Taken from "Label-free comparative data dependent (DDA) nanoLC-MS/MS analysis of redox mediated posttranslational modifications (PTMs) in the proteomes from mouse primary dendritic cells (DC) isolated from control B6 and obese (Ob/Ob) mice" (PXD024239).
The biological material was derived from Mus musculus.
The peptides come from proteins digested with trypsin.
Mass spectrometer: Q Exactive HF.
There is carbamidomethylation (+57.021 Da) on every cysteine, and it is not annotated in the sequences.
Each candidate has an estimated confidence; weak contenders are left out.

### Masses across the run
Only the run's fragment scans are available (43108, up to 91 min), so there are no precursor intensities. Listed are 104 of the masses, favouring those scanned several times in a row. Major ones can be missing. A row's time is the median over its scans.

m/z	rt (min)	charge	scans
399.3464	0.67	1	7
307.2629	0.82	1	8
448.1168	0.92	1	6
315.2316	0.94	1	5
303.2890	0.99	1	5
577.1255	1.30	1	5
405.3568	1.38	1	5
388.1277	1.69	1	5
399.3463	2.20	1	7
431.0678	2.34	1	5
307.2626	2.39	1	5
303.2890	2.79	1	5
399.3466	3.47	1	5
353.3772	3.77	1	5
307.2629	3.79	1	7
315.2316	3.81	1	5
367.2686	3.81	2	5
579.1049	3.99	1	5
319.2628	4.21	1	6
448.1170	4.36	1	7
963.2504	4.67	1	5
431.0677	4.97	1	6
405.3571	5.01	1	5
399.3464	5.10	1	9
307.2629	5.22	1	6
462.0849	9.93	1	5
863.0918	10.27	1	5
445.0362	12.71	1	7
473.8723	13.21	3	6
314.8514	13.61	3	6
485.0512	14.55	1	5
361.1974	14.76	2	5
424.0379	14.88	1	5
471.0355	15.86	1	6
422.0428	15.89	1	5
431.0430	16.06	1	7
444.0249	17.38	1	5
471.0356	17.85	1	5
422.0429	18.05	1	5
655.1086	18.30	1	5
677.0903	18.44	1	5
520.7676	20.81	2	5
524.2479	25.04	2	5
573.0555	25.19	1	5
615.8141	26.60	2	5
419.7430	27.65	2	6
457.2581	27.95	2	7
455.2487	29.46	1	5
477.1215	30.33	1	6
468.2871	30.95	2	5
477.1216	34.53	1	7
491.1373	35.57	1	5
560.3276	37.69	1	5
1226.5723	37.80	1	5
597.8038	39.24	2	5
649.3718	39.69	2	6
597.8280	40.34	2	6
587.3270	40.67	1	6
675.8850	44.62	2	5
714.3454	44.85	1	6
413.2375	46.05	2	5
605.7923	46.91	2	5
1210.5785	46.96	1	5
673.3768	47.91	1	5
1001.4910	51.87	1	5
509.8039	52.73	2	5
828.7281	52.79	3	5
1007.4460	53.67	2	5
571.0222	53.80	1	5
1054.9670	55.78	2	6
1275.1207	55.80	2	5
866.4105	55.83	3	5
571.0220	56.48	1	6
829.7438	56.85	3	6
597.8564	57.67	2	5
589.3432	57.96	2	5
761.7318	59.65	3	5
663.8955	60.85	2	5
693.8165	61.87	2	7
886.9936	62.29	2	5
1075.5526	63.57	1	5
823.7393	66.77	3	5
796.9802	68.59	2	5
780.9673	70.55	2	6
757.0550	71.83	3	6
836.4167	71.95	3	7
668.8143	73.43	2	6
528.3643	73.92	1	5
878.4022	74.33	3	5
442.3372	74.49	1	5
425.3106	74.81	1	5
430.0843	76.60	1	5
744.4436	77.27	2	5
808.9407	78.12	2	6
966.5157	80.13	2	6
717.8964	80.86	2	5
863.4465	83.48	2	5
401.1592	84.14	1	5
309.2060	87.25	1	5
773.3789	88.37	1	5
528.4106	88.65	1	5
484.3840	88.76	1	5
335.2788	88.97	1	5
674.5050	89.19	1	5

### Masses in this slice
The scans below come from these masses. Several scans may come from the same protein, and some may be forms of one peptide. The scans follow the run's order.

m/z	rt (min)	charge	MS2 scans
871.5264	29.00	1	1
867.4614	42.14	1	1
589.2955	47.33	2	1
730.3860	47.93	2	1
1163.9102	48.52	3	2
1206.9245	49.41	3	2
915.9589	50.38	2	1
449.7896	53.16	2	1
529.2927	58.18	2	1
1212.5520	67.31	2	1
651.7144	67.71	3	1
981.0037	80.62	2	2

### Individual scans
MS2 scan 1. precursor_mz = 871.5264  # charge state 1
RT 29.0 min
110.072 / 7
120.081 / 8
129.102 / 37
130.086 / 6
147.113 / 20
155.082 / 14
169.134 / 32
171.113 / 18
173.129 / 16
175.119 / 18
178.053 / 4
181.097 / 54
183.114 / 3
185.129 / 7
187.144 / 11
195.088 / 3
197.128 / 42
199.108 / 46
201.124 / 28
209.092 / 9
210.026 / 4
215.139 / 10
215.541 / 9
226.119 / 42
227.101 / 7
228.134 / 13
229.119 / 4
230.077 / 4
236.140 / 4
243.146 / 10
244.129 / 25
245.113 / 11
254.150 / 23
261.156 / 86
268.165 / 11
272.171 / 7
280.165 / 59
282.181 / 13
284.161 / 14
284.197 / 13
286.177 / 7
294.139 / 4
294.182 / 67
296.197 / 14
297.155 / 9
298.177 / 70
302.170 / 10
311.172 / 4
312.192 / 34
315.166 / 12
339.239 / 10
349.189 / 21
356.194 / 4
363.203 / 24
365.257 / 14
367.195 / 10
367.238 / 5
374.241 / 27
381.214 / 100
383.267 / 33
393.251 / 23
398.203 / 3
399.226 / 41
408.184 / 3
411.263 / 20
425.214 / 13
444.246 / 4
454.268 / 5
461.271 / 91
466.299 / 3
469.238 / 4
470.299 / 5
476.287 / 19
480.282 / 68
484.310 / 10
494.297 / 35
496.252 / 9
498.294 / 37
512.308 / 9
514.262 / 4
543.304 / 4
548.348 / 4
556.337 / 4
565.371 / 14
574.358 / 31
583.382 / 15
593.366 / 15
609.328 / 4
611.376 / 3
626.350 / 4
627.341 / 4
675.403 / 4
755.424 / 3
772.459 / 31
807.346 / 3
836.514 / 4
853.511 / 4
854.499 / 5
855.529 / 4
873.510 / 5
Fragment matches: 147.113 = y1 +K, 261.156 = y2 +N, 374.241 = y3 +I, 461.271 = y4 +S, 574.358 = y5 +I, 675.403 = y6 +T, 772.459 = y7 +P, 197.128 = b2 +VP, 298.177 = b3 +T, 411.263 = b4 +I, 498.294 = b5 +S, 611.376 = b6 +I, 129.102 = y1-H2O, 243.146 = y2-H2O, 444.246 = y4-NH3, 755.424 = y7-NH3, 393.251 = b4-H2O, 480.282 = b5-H2O, 593.366 = b6-H2O, 169.134 = a2, 383.267 = a4, 470.299 = a5, 583.382 = a6, 853.511 = p-H2O, 854.499 = p-NH3, 284.161 = internal-TIS-H2O, 294.182 = internal-PTI-H2O, 297.155 = internal-SIN-H2O, 302.170 = internal-TIS, 312.192 = internal-PTI, 315.166 = internal-SIN, 399.226 = internal-PTIS, 512.308 = internal-PTISI, 626.350 = internal-PTISIN
Putative IDs: {"VPTISINK": "99%"}

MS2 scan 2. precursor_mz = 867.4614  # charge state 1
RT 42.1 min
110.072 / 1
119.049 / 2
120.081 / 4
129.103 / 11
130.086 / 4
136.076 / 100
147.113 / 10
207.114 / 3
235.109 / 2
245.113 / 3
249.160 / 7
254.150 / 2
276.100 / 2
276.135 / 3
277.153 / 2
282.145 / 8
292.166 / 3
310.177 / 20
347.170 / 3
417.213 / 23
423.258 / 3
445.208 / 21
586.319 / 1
Fragment matches: 147.113 = y1 +K, 310.177 = y2 +Y, 423.258 = y3 +I, 586.319 = y4 +Y, 282.145 = b3 +(pyro)-QVA, 445.208 = b4 +Y, 129.103 = y1-H2O, 292.166 = y2-H2O, 254.150 = a3, 417.213 = a4, 207.114 = internal-AY-CO, 235.109 = internal-AY, 249.160 = internal-YI-CO, 277.153 = internal-YI, 136.076 = imm. Y
Putative IDs: {"(pyro)-QVAYIYK": "99%"}

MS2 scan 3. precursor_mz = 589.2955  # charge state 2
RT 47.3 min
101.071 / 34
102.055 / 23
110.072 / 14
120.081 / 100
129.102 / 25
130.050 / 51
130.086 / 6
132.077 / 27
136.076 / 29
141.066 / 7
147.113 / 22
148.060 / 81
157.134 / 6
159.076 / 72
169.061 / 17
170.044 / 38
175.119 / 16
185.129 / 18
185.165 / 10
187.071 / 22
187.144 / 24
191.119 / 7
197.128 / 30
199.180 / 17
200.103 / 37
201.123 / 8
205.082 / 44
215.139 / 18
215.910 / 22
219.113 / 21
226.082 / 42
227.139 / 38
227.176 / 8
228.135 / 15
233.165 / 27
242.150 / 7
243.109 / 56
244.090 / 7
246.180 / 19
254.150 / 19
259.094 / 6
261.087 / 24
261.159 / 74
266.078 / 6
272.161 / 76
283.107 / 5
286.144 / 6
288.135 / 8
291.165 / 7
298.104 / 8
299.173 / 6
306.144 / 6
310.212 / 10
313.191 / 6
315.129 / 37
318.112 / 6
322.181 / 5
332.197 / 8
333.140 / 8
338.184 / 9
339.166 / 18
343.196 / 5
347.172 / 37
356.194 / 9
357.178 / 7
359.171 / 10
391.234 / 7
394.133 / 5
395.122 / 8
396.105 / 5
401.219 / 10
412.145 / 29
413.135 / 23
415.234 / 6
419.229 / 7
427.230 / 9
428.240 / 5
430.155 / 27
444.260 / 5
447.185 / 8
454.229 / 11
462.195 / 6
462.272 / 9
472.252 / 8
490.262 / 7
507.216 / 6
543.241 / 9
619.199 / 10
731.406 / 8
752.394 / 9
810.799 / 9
Fragment matches: 148.060 = y1 +E, 205.082 = y2 +G, 333.140 = y3 +Q, 447.185 = y4 +N, 159.076 = b2 +SA, 272.161 = b3 +L, 419.229 = b4 +F, 490.262 = b5 +A, 731.406 = b7 +QI, 130.050 = y1-H2O, 187.071 = y2-H2O, 315.129 = y3-H2O, 430.155 = y4-NH3, 543.241 = y5-NH3, 141.066 = b2-H2O, 254.150 = b3-H2O, 401.219 = b4-H2O, 472.252 = b5-H2O, 391.234 = a4, 462.272 = a5, 332.197 = internal-ALF, 347.172 = internal-FAQ, 356.194 = internal-QIN, 427.230 = internal-AQIN, 101.071 = imm. Q, 102.055 = imm. E, 120.081 = imm. F
Putative IDs: {"SALFAQINQGE": "99%"}

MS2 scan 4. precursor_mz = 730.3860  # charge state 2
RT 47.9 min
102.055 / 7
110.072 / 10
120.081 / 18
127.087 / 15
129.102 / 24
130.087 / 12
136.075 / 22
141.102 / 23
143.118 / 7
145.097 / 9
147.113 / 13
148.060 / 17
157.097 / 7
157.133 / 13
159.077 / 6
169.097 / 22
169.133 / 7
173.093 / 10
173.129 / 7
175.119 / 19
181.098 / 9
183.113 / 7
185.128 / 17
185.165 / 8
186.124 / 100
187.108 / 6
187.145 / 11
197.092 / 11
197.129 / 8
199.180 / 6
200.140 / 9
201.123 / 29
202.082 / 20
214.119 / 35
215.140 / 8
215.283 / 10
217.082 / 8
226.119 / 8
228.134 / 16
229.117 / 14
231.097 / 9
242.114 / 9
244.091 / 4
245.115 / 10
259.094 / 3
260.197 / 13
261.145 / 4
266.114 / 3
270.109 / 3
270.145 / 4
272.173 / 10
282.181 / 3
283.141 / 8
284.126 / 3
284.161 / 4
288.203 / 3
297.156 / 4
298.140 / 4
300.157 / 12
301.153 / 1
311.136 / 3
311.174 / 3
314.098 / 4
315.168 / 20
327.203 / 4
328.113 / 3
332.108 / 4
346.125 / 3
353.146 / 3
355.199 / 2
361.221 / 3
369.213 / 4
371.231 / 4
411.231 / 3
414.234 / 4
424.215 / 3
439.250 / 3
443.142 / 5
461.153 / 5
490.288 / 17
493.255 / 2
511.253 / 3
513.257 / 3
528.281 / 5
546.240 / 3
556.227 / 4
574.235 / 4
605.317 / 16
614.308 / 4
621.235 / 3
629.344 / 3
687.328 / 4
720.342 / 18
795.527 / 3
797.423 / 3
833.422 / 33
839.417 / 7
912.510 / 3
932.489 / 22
Fragment matches: 147.113 = y1 +K, 260.197 = y2 +L, 490.288 = y4 +TE, 605.317 = y5 +D, 720.342 = y6 +D, 833.422 = y7 +I, 932.489 = y8 +V, 214.119 = b2 +NV, 301.153 = b3 +S, 528.281 = b5 +NL, 129.102 = y1-H2O, 130.087 = y1-NH3, 371.231 = y3-H2O, 197.092 = b2-NH3, 283.141 = b3-H2O, 284.126 = b3-NH3, 511.253 = b5-NH3, 186.124 = a2, 297.156 = internal-SNL-H2O, 314.098 = internal-DDT-H2O, 315.168 = internal-SNL, 327.203 = internal-NLV, 328.113 = internal-DTE-H2O, 332.108 = internal-DDT, 346.125 = internal-DTE, 414.234 = internal-VSNL, 461.153 = internal-DDTE, 102.055 = imm. E
Putative IDs: {"NVSNLVIDDTELK": "99%"}

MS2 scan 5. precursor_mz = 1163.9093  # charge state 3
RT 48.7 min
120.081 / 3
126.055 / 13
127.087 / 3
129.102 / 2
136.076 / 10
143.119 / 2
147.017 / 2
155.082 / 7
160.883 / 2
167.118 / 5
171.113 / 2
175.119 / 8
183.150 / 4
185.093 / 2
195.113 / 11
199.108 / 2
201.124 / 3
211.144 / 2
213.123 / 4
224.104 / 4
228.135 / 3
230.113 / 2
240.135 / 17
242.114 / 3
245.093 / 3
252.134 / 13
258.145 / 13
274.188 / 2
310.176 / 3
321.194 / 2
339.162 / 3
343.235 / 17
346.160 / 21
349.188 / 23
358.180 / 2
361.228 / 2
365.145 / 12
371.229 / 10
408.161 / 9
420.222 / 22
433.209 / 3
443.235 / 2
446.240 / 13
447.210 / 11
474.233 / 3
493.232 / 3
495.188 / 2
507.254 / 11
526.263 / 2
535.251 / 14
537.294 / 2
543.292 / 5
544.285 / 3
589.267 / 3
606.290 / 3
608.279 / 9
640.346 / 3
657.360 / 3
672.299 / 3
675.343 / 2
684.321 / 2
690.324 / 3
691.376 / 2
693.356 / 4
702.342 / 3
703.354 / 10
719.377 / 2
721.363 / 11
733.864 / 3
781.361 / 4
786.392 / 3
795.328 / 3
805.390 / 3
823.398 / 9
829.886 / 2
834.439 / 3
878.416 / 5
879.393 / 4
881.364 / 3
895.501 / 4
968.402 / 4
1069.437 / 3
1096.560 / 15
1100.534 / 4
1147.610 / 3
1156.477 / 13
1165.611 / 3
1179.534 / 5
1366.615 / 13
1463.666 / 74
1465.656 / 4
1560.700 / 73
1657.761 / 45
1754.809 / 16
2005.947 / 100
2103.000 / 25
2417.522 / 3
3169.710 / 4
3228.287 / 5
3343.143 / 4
Fragment matches: 175.119 = y1 +R, 420.222 = y4 +SAS, 535.251 = y5 +D, 881.364 = y9, 968.402 = y10 +S, 1069.437 = y11 +T, 1156.477 = y12 +S, 1366.615 = y14 +PI, 1463.666 = y15 +P, 1560.700 = y16 +P, 1657.761 = y17 +P, 1754.809 = y18 +P, 2005.947 = y21 +PPG, 2103.000 = y22 +P, 1100.534 = y23 2+ +P, 201.124 = b2 +LS, 258.145 = b3 +G, 371.229 = b4 +L, 895.501 = b10, 1096.560 = b13 +GSG, 240.135 = b3-H2O, 537.294 = b6-H2O, 691.376 = b8-H2O, 343.235 = a4, 127.087 = internal-GP-CO, 143.119 = internal-GL-CO, 155.082 = internal-GP, 167.118 = internal-PP-CO, 171.113 = internal-GL, 183.150 = internal-LP-CO, 185.093 = internal-PS, 195.113 = internal-PP, 211.144 = internal-LP, 224.104 = internal-PSG-H2O, 242.114 = internal-PSG, 252.134 = internal-GPP, 349.188 = internal-GPPP, 446.240 = internal-PPPPG, 543.292 = internal-PPPPPG
Putative IDs: {"LSGLPSGPSVGSGPPPPPPGPPPPPISTSSGSDDSASR": "98%"}

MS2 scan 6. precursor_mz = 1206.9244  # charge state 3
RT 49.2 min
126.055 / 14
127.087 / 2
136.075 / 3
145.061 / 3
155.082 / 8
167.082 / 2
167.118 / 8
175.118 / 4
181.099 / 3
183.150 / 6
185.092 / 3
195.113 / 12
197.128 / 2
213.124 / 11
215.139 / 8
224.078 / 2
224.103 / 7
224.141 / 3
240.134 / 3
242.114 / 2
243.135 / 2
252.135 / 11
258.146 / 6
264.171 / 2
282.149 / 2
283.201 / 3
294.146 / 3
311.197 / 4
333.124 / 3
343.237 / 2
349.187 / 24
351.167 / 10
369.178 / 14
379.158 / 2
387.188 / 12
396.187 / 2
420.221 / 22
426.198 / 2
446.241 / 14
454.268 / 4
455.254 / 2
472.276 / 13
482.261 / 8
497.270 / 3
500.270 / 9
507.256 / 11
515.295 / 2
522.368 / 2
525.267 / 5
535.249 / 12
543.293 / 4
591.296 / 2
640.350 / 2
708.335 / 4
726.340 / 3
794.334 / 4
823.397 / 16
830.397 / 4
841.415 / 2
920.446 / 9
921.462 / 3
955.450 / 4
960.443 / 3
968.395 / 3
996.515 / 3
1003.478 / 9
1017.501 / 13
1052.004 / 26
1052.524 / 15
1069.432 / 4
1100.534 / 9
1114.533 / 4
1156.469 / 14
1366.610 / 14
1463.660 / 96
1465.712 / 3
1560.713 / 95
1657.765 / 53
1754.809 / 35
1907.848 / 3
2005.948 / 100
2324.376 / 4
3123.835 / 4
Compared with scan 5, this peptide measures about 129.05 Da heavier. Recurring here: that scan's y12, y14, y15, y16, y17, y18, y21 and y23 2+. Moved by the same mass: scan 5's b3 to 387.188 (b4 here), b4 to 500.270 (b5 here).
Fragment matches: 175.118 = y1 +R, 420.221 = y4 +SAS, 535.249 = y5 +D, 794.334 = y8 +GSD, 968.395 = y10 +SS, 1069.432 = y11 +T, 1156.469 = y12 +S, 1366.610 = y14 +PI, 1463.660 = y15 +P, 1560.713 = y16 +P, 1657.765 = y17 +P, 1754.809 = y18 +P, 2005.948 = y21 +PPG, 1003.478 = y21 2+, 1052.004 = y22 2+ +P, 1100.534 = y23 2+ +P, 243.135 = b2 +EL, 387.188 = b4 +SG, 500.270 = b5 +L, 369.178 = b4-H2O, 482.261 = b5-H2O, 215.139 = a2, 472.276 = a5, 127.087 = internal-GP-CO, 145.061 = internal-SG, 155.082 = internal-GP, 167.082 = internal-PS-H2O, 167.118 = internal-PP-CO, 185.092 = internal-PS, 195.113 = internal-PP, 224.103 = internal-PSG-H2O, 240.134 = internal-LSG-H2O, 242.114 = internal-PSG, 252.135 = internal-GPP, 258.146 = internal-LSG, 349.187 = internal-GPPP, 426.198 = internal-PSGPS, 446.241 = internal-PPPPG, 525.267 = internal-PSGPSV, 543.293 = internal-PPPPPG
Putative IDs: {"ELSGLPSGPSVGSGPPPPPPGPPPPPISTSSGSDDSASR": "90%"}

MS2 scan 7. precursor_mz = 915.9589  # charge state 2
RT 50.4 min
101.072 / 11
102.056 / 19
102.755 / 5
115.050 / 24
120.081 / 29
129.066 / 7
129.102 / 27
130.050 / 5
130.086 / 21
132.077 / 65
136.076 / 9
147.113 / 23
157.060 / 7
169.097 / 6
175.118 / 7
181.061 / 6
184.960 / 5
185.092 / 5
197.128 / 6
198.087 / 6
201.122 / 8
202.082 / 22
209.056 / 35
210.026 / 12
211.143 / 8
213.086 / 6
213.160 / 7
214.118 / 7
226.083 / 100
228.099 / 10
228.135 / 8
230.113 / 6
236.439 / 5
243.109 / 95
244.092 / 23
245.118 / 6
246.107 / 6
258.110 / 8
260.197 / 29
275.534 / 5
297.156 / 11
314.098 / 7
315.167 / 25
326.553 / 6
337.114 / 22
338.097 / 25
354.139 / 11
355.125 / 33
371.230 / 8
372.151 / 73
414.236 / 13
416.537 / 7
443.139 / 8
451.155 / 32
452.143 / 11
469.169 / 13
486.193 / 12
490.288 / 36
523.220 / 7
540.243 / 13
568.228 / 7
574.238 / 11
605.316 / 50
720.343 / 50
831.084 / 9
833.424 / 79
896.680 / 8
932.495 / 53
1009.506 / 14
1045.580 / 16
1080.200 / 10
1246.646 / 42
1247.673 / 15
Against scan 4, the neutral mass is about 371.15 Da heavier. The peaks in common include that scan's y1, y2, y4, y5, y6, y7 and y8.
Fragment matches: 147.113 = y1 +K, 260.197 = y2 +L, 490.288 = y4 +TE, 605.316 = y5 +D, 720.343 = y6 +D, 833.424 = y7 +I, 932.495 = y8 +V, 1045.580 = y9 +L, 1246.646 = y11 +SN, 243.109 = b2 +NQ, 372.151 = b3 +E, 486.193 = b4 +N, 129.102 = y1-H2O, 130.086 = y1-NH3, 371.230 = y3-H2O, 226.083 = b2-NH3, 354.139 = b3-H2O, 355.125 = b3-NH3, 469.169 = b4-NH3, 202.082 = internal-SN, 213.160 = internal-LV, 214.118 = internal-NV, 228.135 = internal-NL, 230.113 = internal-QE-CO, 244.092 = internal-EN, 258.110 = internal-QE, 297.156 = internal-SNL-H2O, 315.167 = internal-SNL, 414.236 = internal-VSNL, 101.072 = imm. Q, 102.056 = imm. E
Putative IDs: {"NQENVSNLVIDDTELK": "99%"}

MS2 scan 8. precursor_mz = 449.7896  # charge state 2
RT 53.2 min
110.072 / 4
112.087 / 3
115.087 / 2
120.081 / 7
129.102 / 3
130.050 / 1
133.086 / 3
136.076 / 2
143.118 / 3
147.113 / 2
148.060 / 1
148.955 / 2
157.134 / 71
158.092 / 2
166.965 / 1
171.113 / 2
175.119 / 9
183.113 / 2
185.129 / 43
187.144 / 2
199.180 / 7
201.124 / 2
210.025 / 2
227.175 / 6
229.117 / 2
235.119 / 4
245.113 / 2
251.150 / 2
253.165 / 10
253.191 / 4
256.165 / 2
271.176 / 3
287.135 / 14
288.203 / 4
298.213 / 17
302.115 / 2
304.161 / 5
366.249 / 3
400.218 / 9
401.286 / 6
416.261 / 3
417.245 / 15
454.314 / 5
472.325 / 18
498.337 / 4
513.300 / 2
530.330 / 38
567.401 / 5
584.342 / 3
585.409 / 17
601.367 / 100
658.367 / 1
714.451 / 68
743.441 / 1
Fragment matches: 175.119 = y1 +R, 288.203 = y2 +L, 401.286 = y3 +L, 530.330 = y4 +E, 601.367 = y5 +A, 714.451 = y6 +L, 185.129 = b2 +AL, 298.213 = b3 +L, 158.092 = y1-NH3, 271.176 = y2-NH3, 513.300 = y4-NH3, 584.342 = y5-NH3, 157.134 = a2, 199.180 = internal-LL-CO, 227.175 = internal-LL, 112.087 = imm. R-NH3
Putative IDs: {"ALLAELLR": "99%"}

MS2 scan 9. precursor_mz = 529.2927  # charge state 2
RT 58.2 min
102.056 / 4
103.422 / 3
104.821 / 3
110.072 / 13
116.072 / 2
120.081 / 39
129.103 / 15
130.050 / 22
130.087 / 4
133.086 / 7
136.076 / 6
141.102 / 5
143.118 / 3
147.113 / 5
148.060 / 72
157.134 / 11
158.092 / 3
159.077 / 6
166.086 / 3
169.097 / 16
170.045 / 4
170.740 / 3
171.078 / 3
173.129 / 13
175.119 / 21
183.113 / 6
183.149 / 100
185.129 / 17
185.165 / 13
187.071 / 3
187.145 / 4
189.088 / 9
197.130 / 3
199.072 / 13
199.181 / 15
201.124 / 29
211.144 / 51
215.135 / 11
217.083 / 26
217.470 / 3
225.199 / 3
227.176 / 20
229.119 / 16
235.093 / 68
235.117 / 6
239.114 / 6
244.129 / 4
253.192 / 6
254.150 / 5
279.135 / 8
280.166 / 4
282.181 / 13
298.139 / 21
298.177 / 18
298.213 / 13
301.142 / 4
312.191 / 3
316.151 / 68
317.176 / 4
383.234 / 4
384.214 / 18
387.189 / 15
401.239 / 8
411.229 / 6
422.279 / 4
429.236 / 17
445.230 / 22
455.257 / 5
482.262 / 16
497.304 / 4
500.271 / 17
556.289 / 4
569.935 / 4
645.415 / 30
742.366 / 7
Fragment matches: 148.060 = y1 +E, 235.093 = y2 +S, 445.230 = y4 +PI, 201.124 = b2 +LS, 316.151 = b3 +D, 429.236 = b4 +L, 130.050 = y1-H2O, 217.083 = y2-H2O, 183.113 = b2-H2O, 298.139 = b3-H2O, 411.229 = b4-H2O, 173.129 = a2, 401.239 = a4, 280.166 = internal-PIS-H2O, 282.181 = internal-LAP, 298.177 = internal-PIS, 298.213 = internal-LLA, 102.056 = imm. E
Putative IDs: {"LSDLLAPISE": "98%"}

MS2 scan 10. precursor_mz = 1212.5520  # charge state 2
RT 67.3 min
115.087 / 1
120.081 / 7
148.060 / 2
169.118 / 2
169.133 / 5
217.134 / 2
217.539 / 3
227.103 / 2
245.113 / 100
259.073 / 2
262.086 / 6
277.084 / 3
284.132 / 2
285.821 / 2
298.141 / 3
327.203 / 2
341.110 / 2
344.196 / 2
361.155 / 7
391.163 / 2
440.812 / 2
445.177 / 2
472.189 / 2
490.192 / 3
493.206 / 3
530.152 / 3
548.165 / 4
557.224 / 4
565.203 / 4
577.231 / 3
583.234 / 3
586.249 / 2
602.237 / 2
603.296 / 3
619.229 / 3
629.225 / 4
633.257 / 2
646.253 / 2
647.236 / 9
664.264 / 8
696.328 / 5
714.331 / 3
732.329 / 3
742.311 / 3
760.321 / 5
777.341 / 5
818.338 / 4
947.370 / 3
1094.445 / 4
Fragment matches: 148.060 = y1 +E, 245.113 = y2 +P, 565.203 = b5, 664.264 = b6 +V, 777.341 = b7 +L, 227.103 = y2-H2O, 548.165 = b5-NH3, 646.253 = b6-H2O, 647.236 = b6-NH3, 760.321 = b7-NH3, 259.073 = internal-EM(ox)-H2O, 262.086 = internal-M(ox)N, 277.084 = internal-EM(ox), 327.203 = internal-NVL, 344.196 = internal-FPV, 361.155 = internal-M(ox)NV, 391.163 = internal-FNE, 557.224 = internal-PTEGGD, 120.081 = imm. F
Putative IDs: {"SSEM(ox)NVLIPTEGGDFNEFPVPE": "60%"}

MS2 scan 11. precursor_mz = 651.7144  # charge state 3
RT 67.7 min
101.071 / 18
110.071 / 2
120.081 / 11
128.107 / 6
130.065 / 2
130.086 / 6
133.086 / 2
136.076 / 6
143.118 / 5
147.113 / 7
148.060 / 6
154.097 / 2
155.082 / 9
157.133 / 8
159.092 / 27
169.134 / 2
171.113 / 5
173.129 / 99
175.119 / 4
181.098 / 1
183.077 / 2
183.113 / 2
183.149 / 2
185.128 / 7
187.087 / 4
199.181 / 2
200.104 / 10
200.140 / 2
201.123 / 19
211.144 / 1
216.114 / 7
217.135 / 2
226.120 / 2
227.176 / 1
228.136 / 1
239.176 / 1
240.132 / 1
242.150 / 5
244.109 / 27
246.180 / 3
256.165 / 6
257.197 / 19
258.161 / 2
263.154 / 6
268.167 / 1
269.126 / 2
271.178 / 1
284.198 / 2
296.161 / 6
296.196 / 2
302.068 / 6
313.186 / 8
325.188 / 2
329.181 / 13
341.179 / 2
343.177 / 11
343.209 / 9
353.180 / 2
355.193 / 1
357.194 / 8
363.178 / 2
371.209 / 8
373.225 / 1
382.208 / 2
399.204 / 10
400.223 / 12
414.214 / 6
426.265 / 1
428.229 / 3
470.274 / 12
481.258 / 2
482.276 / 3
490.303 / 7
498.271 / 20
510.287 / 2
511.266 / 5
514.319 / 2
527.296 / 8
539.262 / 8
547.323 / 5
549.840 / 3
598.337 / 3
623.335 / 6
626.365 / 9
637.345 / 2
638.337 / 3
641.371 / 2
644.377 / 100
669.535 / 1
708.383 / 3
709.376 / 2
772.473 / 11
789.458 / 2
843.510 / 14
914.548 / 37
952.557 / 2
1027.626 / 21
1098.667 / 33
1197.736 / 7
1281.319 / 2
Fragment matches: 147.113 = y1 +K, 246.180 = y2 +V, 490.303 = y4 +PF, 547.323 = y5 +G, 644.377 = y6 +P, 772.473 = y7 +K, 843.510 = y8 +A, 914.548 = y9 +A, 1027.626 = y10 +L, 514.319 = y10 2+, 1098.667 = y11 +A, 549.840 = y11 2+, 1197.736 = y12 +V, 201.123 = b2 +SI, 329.181 = b3 +Q, 400.223 = b4 +A, 130.086 = y1-NH3, 183.113 = b2-H2O, 382.208 = b4-H2O, 173.129 = a2, 143.118 = internal-LG-CO, 155.082 = internal-PG, 157.133 = internal-AL-CO, 171.113 = internal-LG, 185.128 = internal-AL, 200.104 = internal-QA, 200.140 = internal-AK, 216.114 = internal-GW-CO, 242.150 = internal-IQ, 244.109 = internal-GW, 256.165 = internal-ALA, 271.178 = internal-AAK, 284.198 = internal-VAL, 313.186 = internal-IQA, 343.177 = internal-GWV, 357.194 = internal-LGW, 399.204 = internal-PGPF, 414.214 = internal-GWVA, 428.229 = internal-ALGW, 470.274 = internal-WVAL, 498.271 = internal-PGPFV, 101.071 = imm. Q, 120.081 = imm. F, 159.092 = imm. W
Putative IDs: {"SIQALGWVALAAKPGPFVK": "99%"}

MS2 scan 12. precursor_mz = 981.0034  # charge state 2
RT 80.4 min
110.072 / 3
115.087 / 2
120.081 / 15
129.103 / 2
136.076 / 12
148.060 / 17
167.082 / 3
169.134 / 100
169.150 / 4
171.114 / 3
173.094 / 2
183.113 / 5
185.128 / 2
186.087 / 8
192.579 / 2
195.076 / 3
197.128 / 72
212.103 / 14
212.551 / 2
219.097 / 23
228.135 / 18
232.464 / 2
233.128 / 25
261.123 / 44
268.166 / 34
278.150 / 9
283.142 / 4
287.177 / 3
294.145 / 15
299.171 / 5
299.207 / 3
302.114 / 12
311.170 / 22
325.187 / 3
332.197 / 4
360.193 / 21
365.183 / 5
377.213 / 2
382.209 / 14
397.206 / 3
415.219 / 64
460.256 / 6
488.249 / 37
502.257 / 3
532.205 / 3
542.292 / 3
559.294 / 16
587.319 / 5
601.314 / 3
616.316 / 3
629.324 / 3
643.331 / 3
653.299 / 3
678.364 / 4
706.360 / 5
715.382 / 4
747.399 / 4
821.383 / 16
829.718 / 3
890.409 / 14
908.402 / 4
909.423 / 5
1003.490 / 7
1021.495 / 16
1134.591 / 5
Fragment matches: 148.060 = y1 +E, 219.097 = y2 +A, 415.219 = y4 +PV, 228.135 = b3 +GAV, 325.187 = b4 +P, 488.249 = b5 +Y, 587.319 = b6 +V, 715.382 = b7 +Q, 397.206 = y4-H2O, 460.256 = a5, 268.166 = internal-AVP, 283.142 = internal-ANP, 299.171 = internal-VQA, 311.170 = internal-NPV, 360.193 = internal-VPY, 382.209 = internal-ANPV, 706.360 = internal-PYVQAF, 120.081 = imm. F, 136.076 = imm. Y
Putative IDs: {"GAVPYVQAFDSLLANPVAE": "85%"}

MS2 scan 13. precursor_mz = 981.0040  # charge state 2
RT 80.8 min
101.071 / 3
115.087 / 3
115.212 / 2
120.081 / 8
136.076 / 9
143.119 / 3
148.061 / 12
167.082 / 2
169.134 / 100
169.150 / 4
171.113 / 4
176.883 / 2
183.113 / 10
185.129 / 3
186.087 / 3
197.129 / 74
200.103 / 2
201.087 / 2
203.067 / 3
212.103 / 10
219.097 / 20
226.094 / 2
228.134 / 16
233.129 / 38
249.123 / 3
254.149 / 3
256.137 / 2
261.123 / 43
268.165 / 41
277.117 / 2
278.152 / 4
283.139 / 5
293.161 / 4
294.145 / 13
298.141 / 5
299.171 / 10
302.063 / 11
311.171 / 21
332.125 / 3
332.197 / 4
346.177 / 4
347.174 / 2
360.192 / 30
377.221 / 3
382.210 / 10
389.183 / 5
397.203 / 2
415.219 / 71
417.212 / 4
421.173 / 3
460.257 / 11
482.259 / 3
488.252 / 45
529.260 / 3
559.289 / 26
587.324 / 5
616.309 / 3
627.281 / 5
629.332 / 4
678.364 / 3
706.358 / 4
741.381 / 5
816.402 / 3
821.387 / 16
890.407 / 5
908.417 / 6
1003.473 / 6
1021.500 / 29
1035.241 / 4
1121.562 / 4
Same precursor as scan 12 and at about the same time. Recurring here: scan 12's b3, b5, b6, y1, y2 and y4.
Fragment matches: 148.061 = y1 +E, 219.097 = y2 +A, 415.219 = y4 +PV, 529.260 = y5 +N, 228.134 = b3 +GAV, 488.252 = b5 +PY, 587.324 = b6 +V, 201.087 = y2-H2O, 397.203 = y4-H2O, 101.071 = a2, 460.257 = a5, 268.165 = internal-AVP, 283.139 = internal-ANP, 299.171 = internal-VQA, 311.171 = internal-NPV, 347.174 = internal-QAF, 360.192 = internal-VPY, 382.210 = internal-ANPV, 421.173 = internal-AFDS, 559.289 = internal-PYVQA, 706.358 = internal-PYVQAF, 120.081 = imm. F, 136.076 = imm. Y
Putative IDs: {"GAVPYVQAFDSLLANPVAE": "75%"}

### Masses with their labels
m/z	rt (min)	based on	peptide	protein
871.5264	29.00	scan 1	VPTISINK	Cap1 (or a close relative)
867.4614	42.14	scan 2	(pyro)-QVAYIYK	Cap1
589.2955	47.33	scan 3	SALFAQINQGE	Cap1 (or a close relative)
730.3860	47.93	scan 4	NVSNLVIDDTELK	Cap1
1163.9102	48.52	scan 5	LSGLPSGPSVGSGPPPPPPGPPPPPISTSSGSDDSASR	Cap1
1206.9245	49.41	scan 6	ELSGLPSGPSVGSGPPPPPPGPPPPPISTSSGSDDSASR	Cap1
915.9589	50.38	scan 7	NQENVSNLVIDDTELK	Cap1
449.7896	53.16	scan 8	ALLAELLR	Dhx30
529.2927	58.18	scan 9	LSDLLAPISE	Cap1
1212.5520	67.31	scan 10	SSEM(ox)NVLIPTEGGDFNEFPVPE (uncertain)	Cap1, if the peptide is right
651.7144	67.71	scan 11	SIQALGWVALAAKPGPFVK	Cap1
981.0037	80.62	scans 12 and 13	GAVPYVQAFDSLLANPVAE	Cap1

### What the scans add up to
- Scans 1, 2, 3, 4, 5, 6, 7, 9, 11 and 12: 10 peptides of Adenylyl cyclase-associated protein 1 (Cap1, P40124). These scans cover residues 38-56, 100-109, 136-154, 215-264, 332-354 and 404-411 of its 474 residues. 2 of the peptides could also come from a close relative. Scans 10 and 13 may belong here too.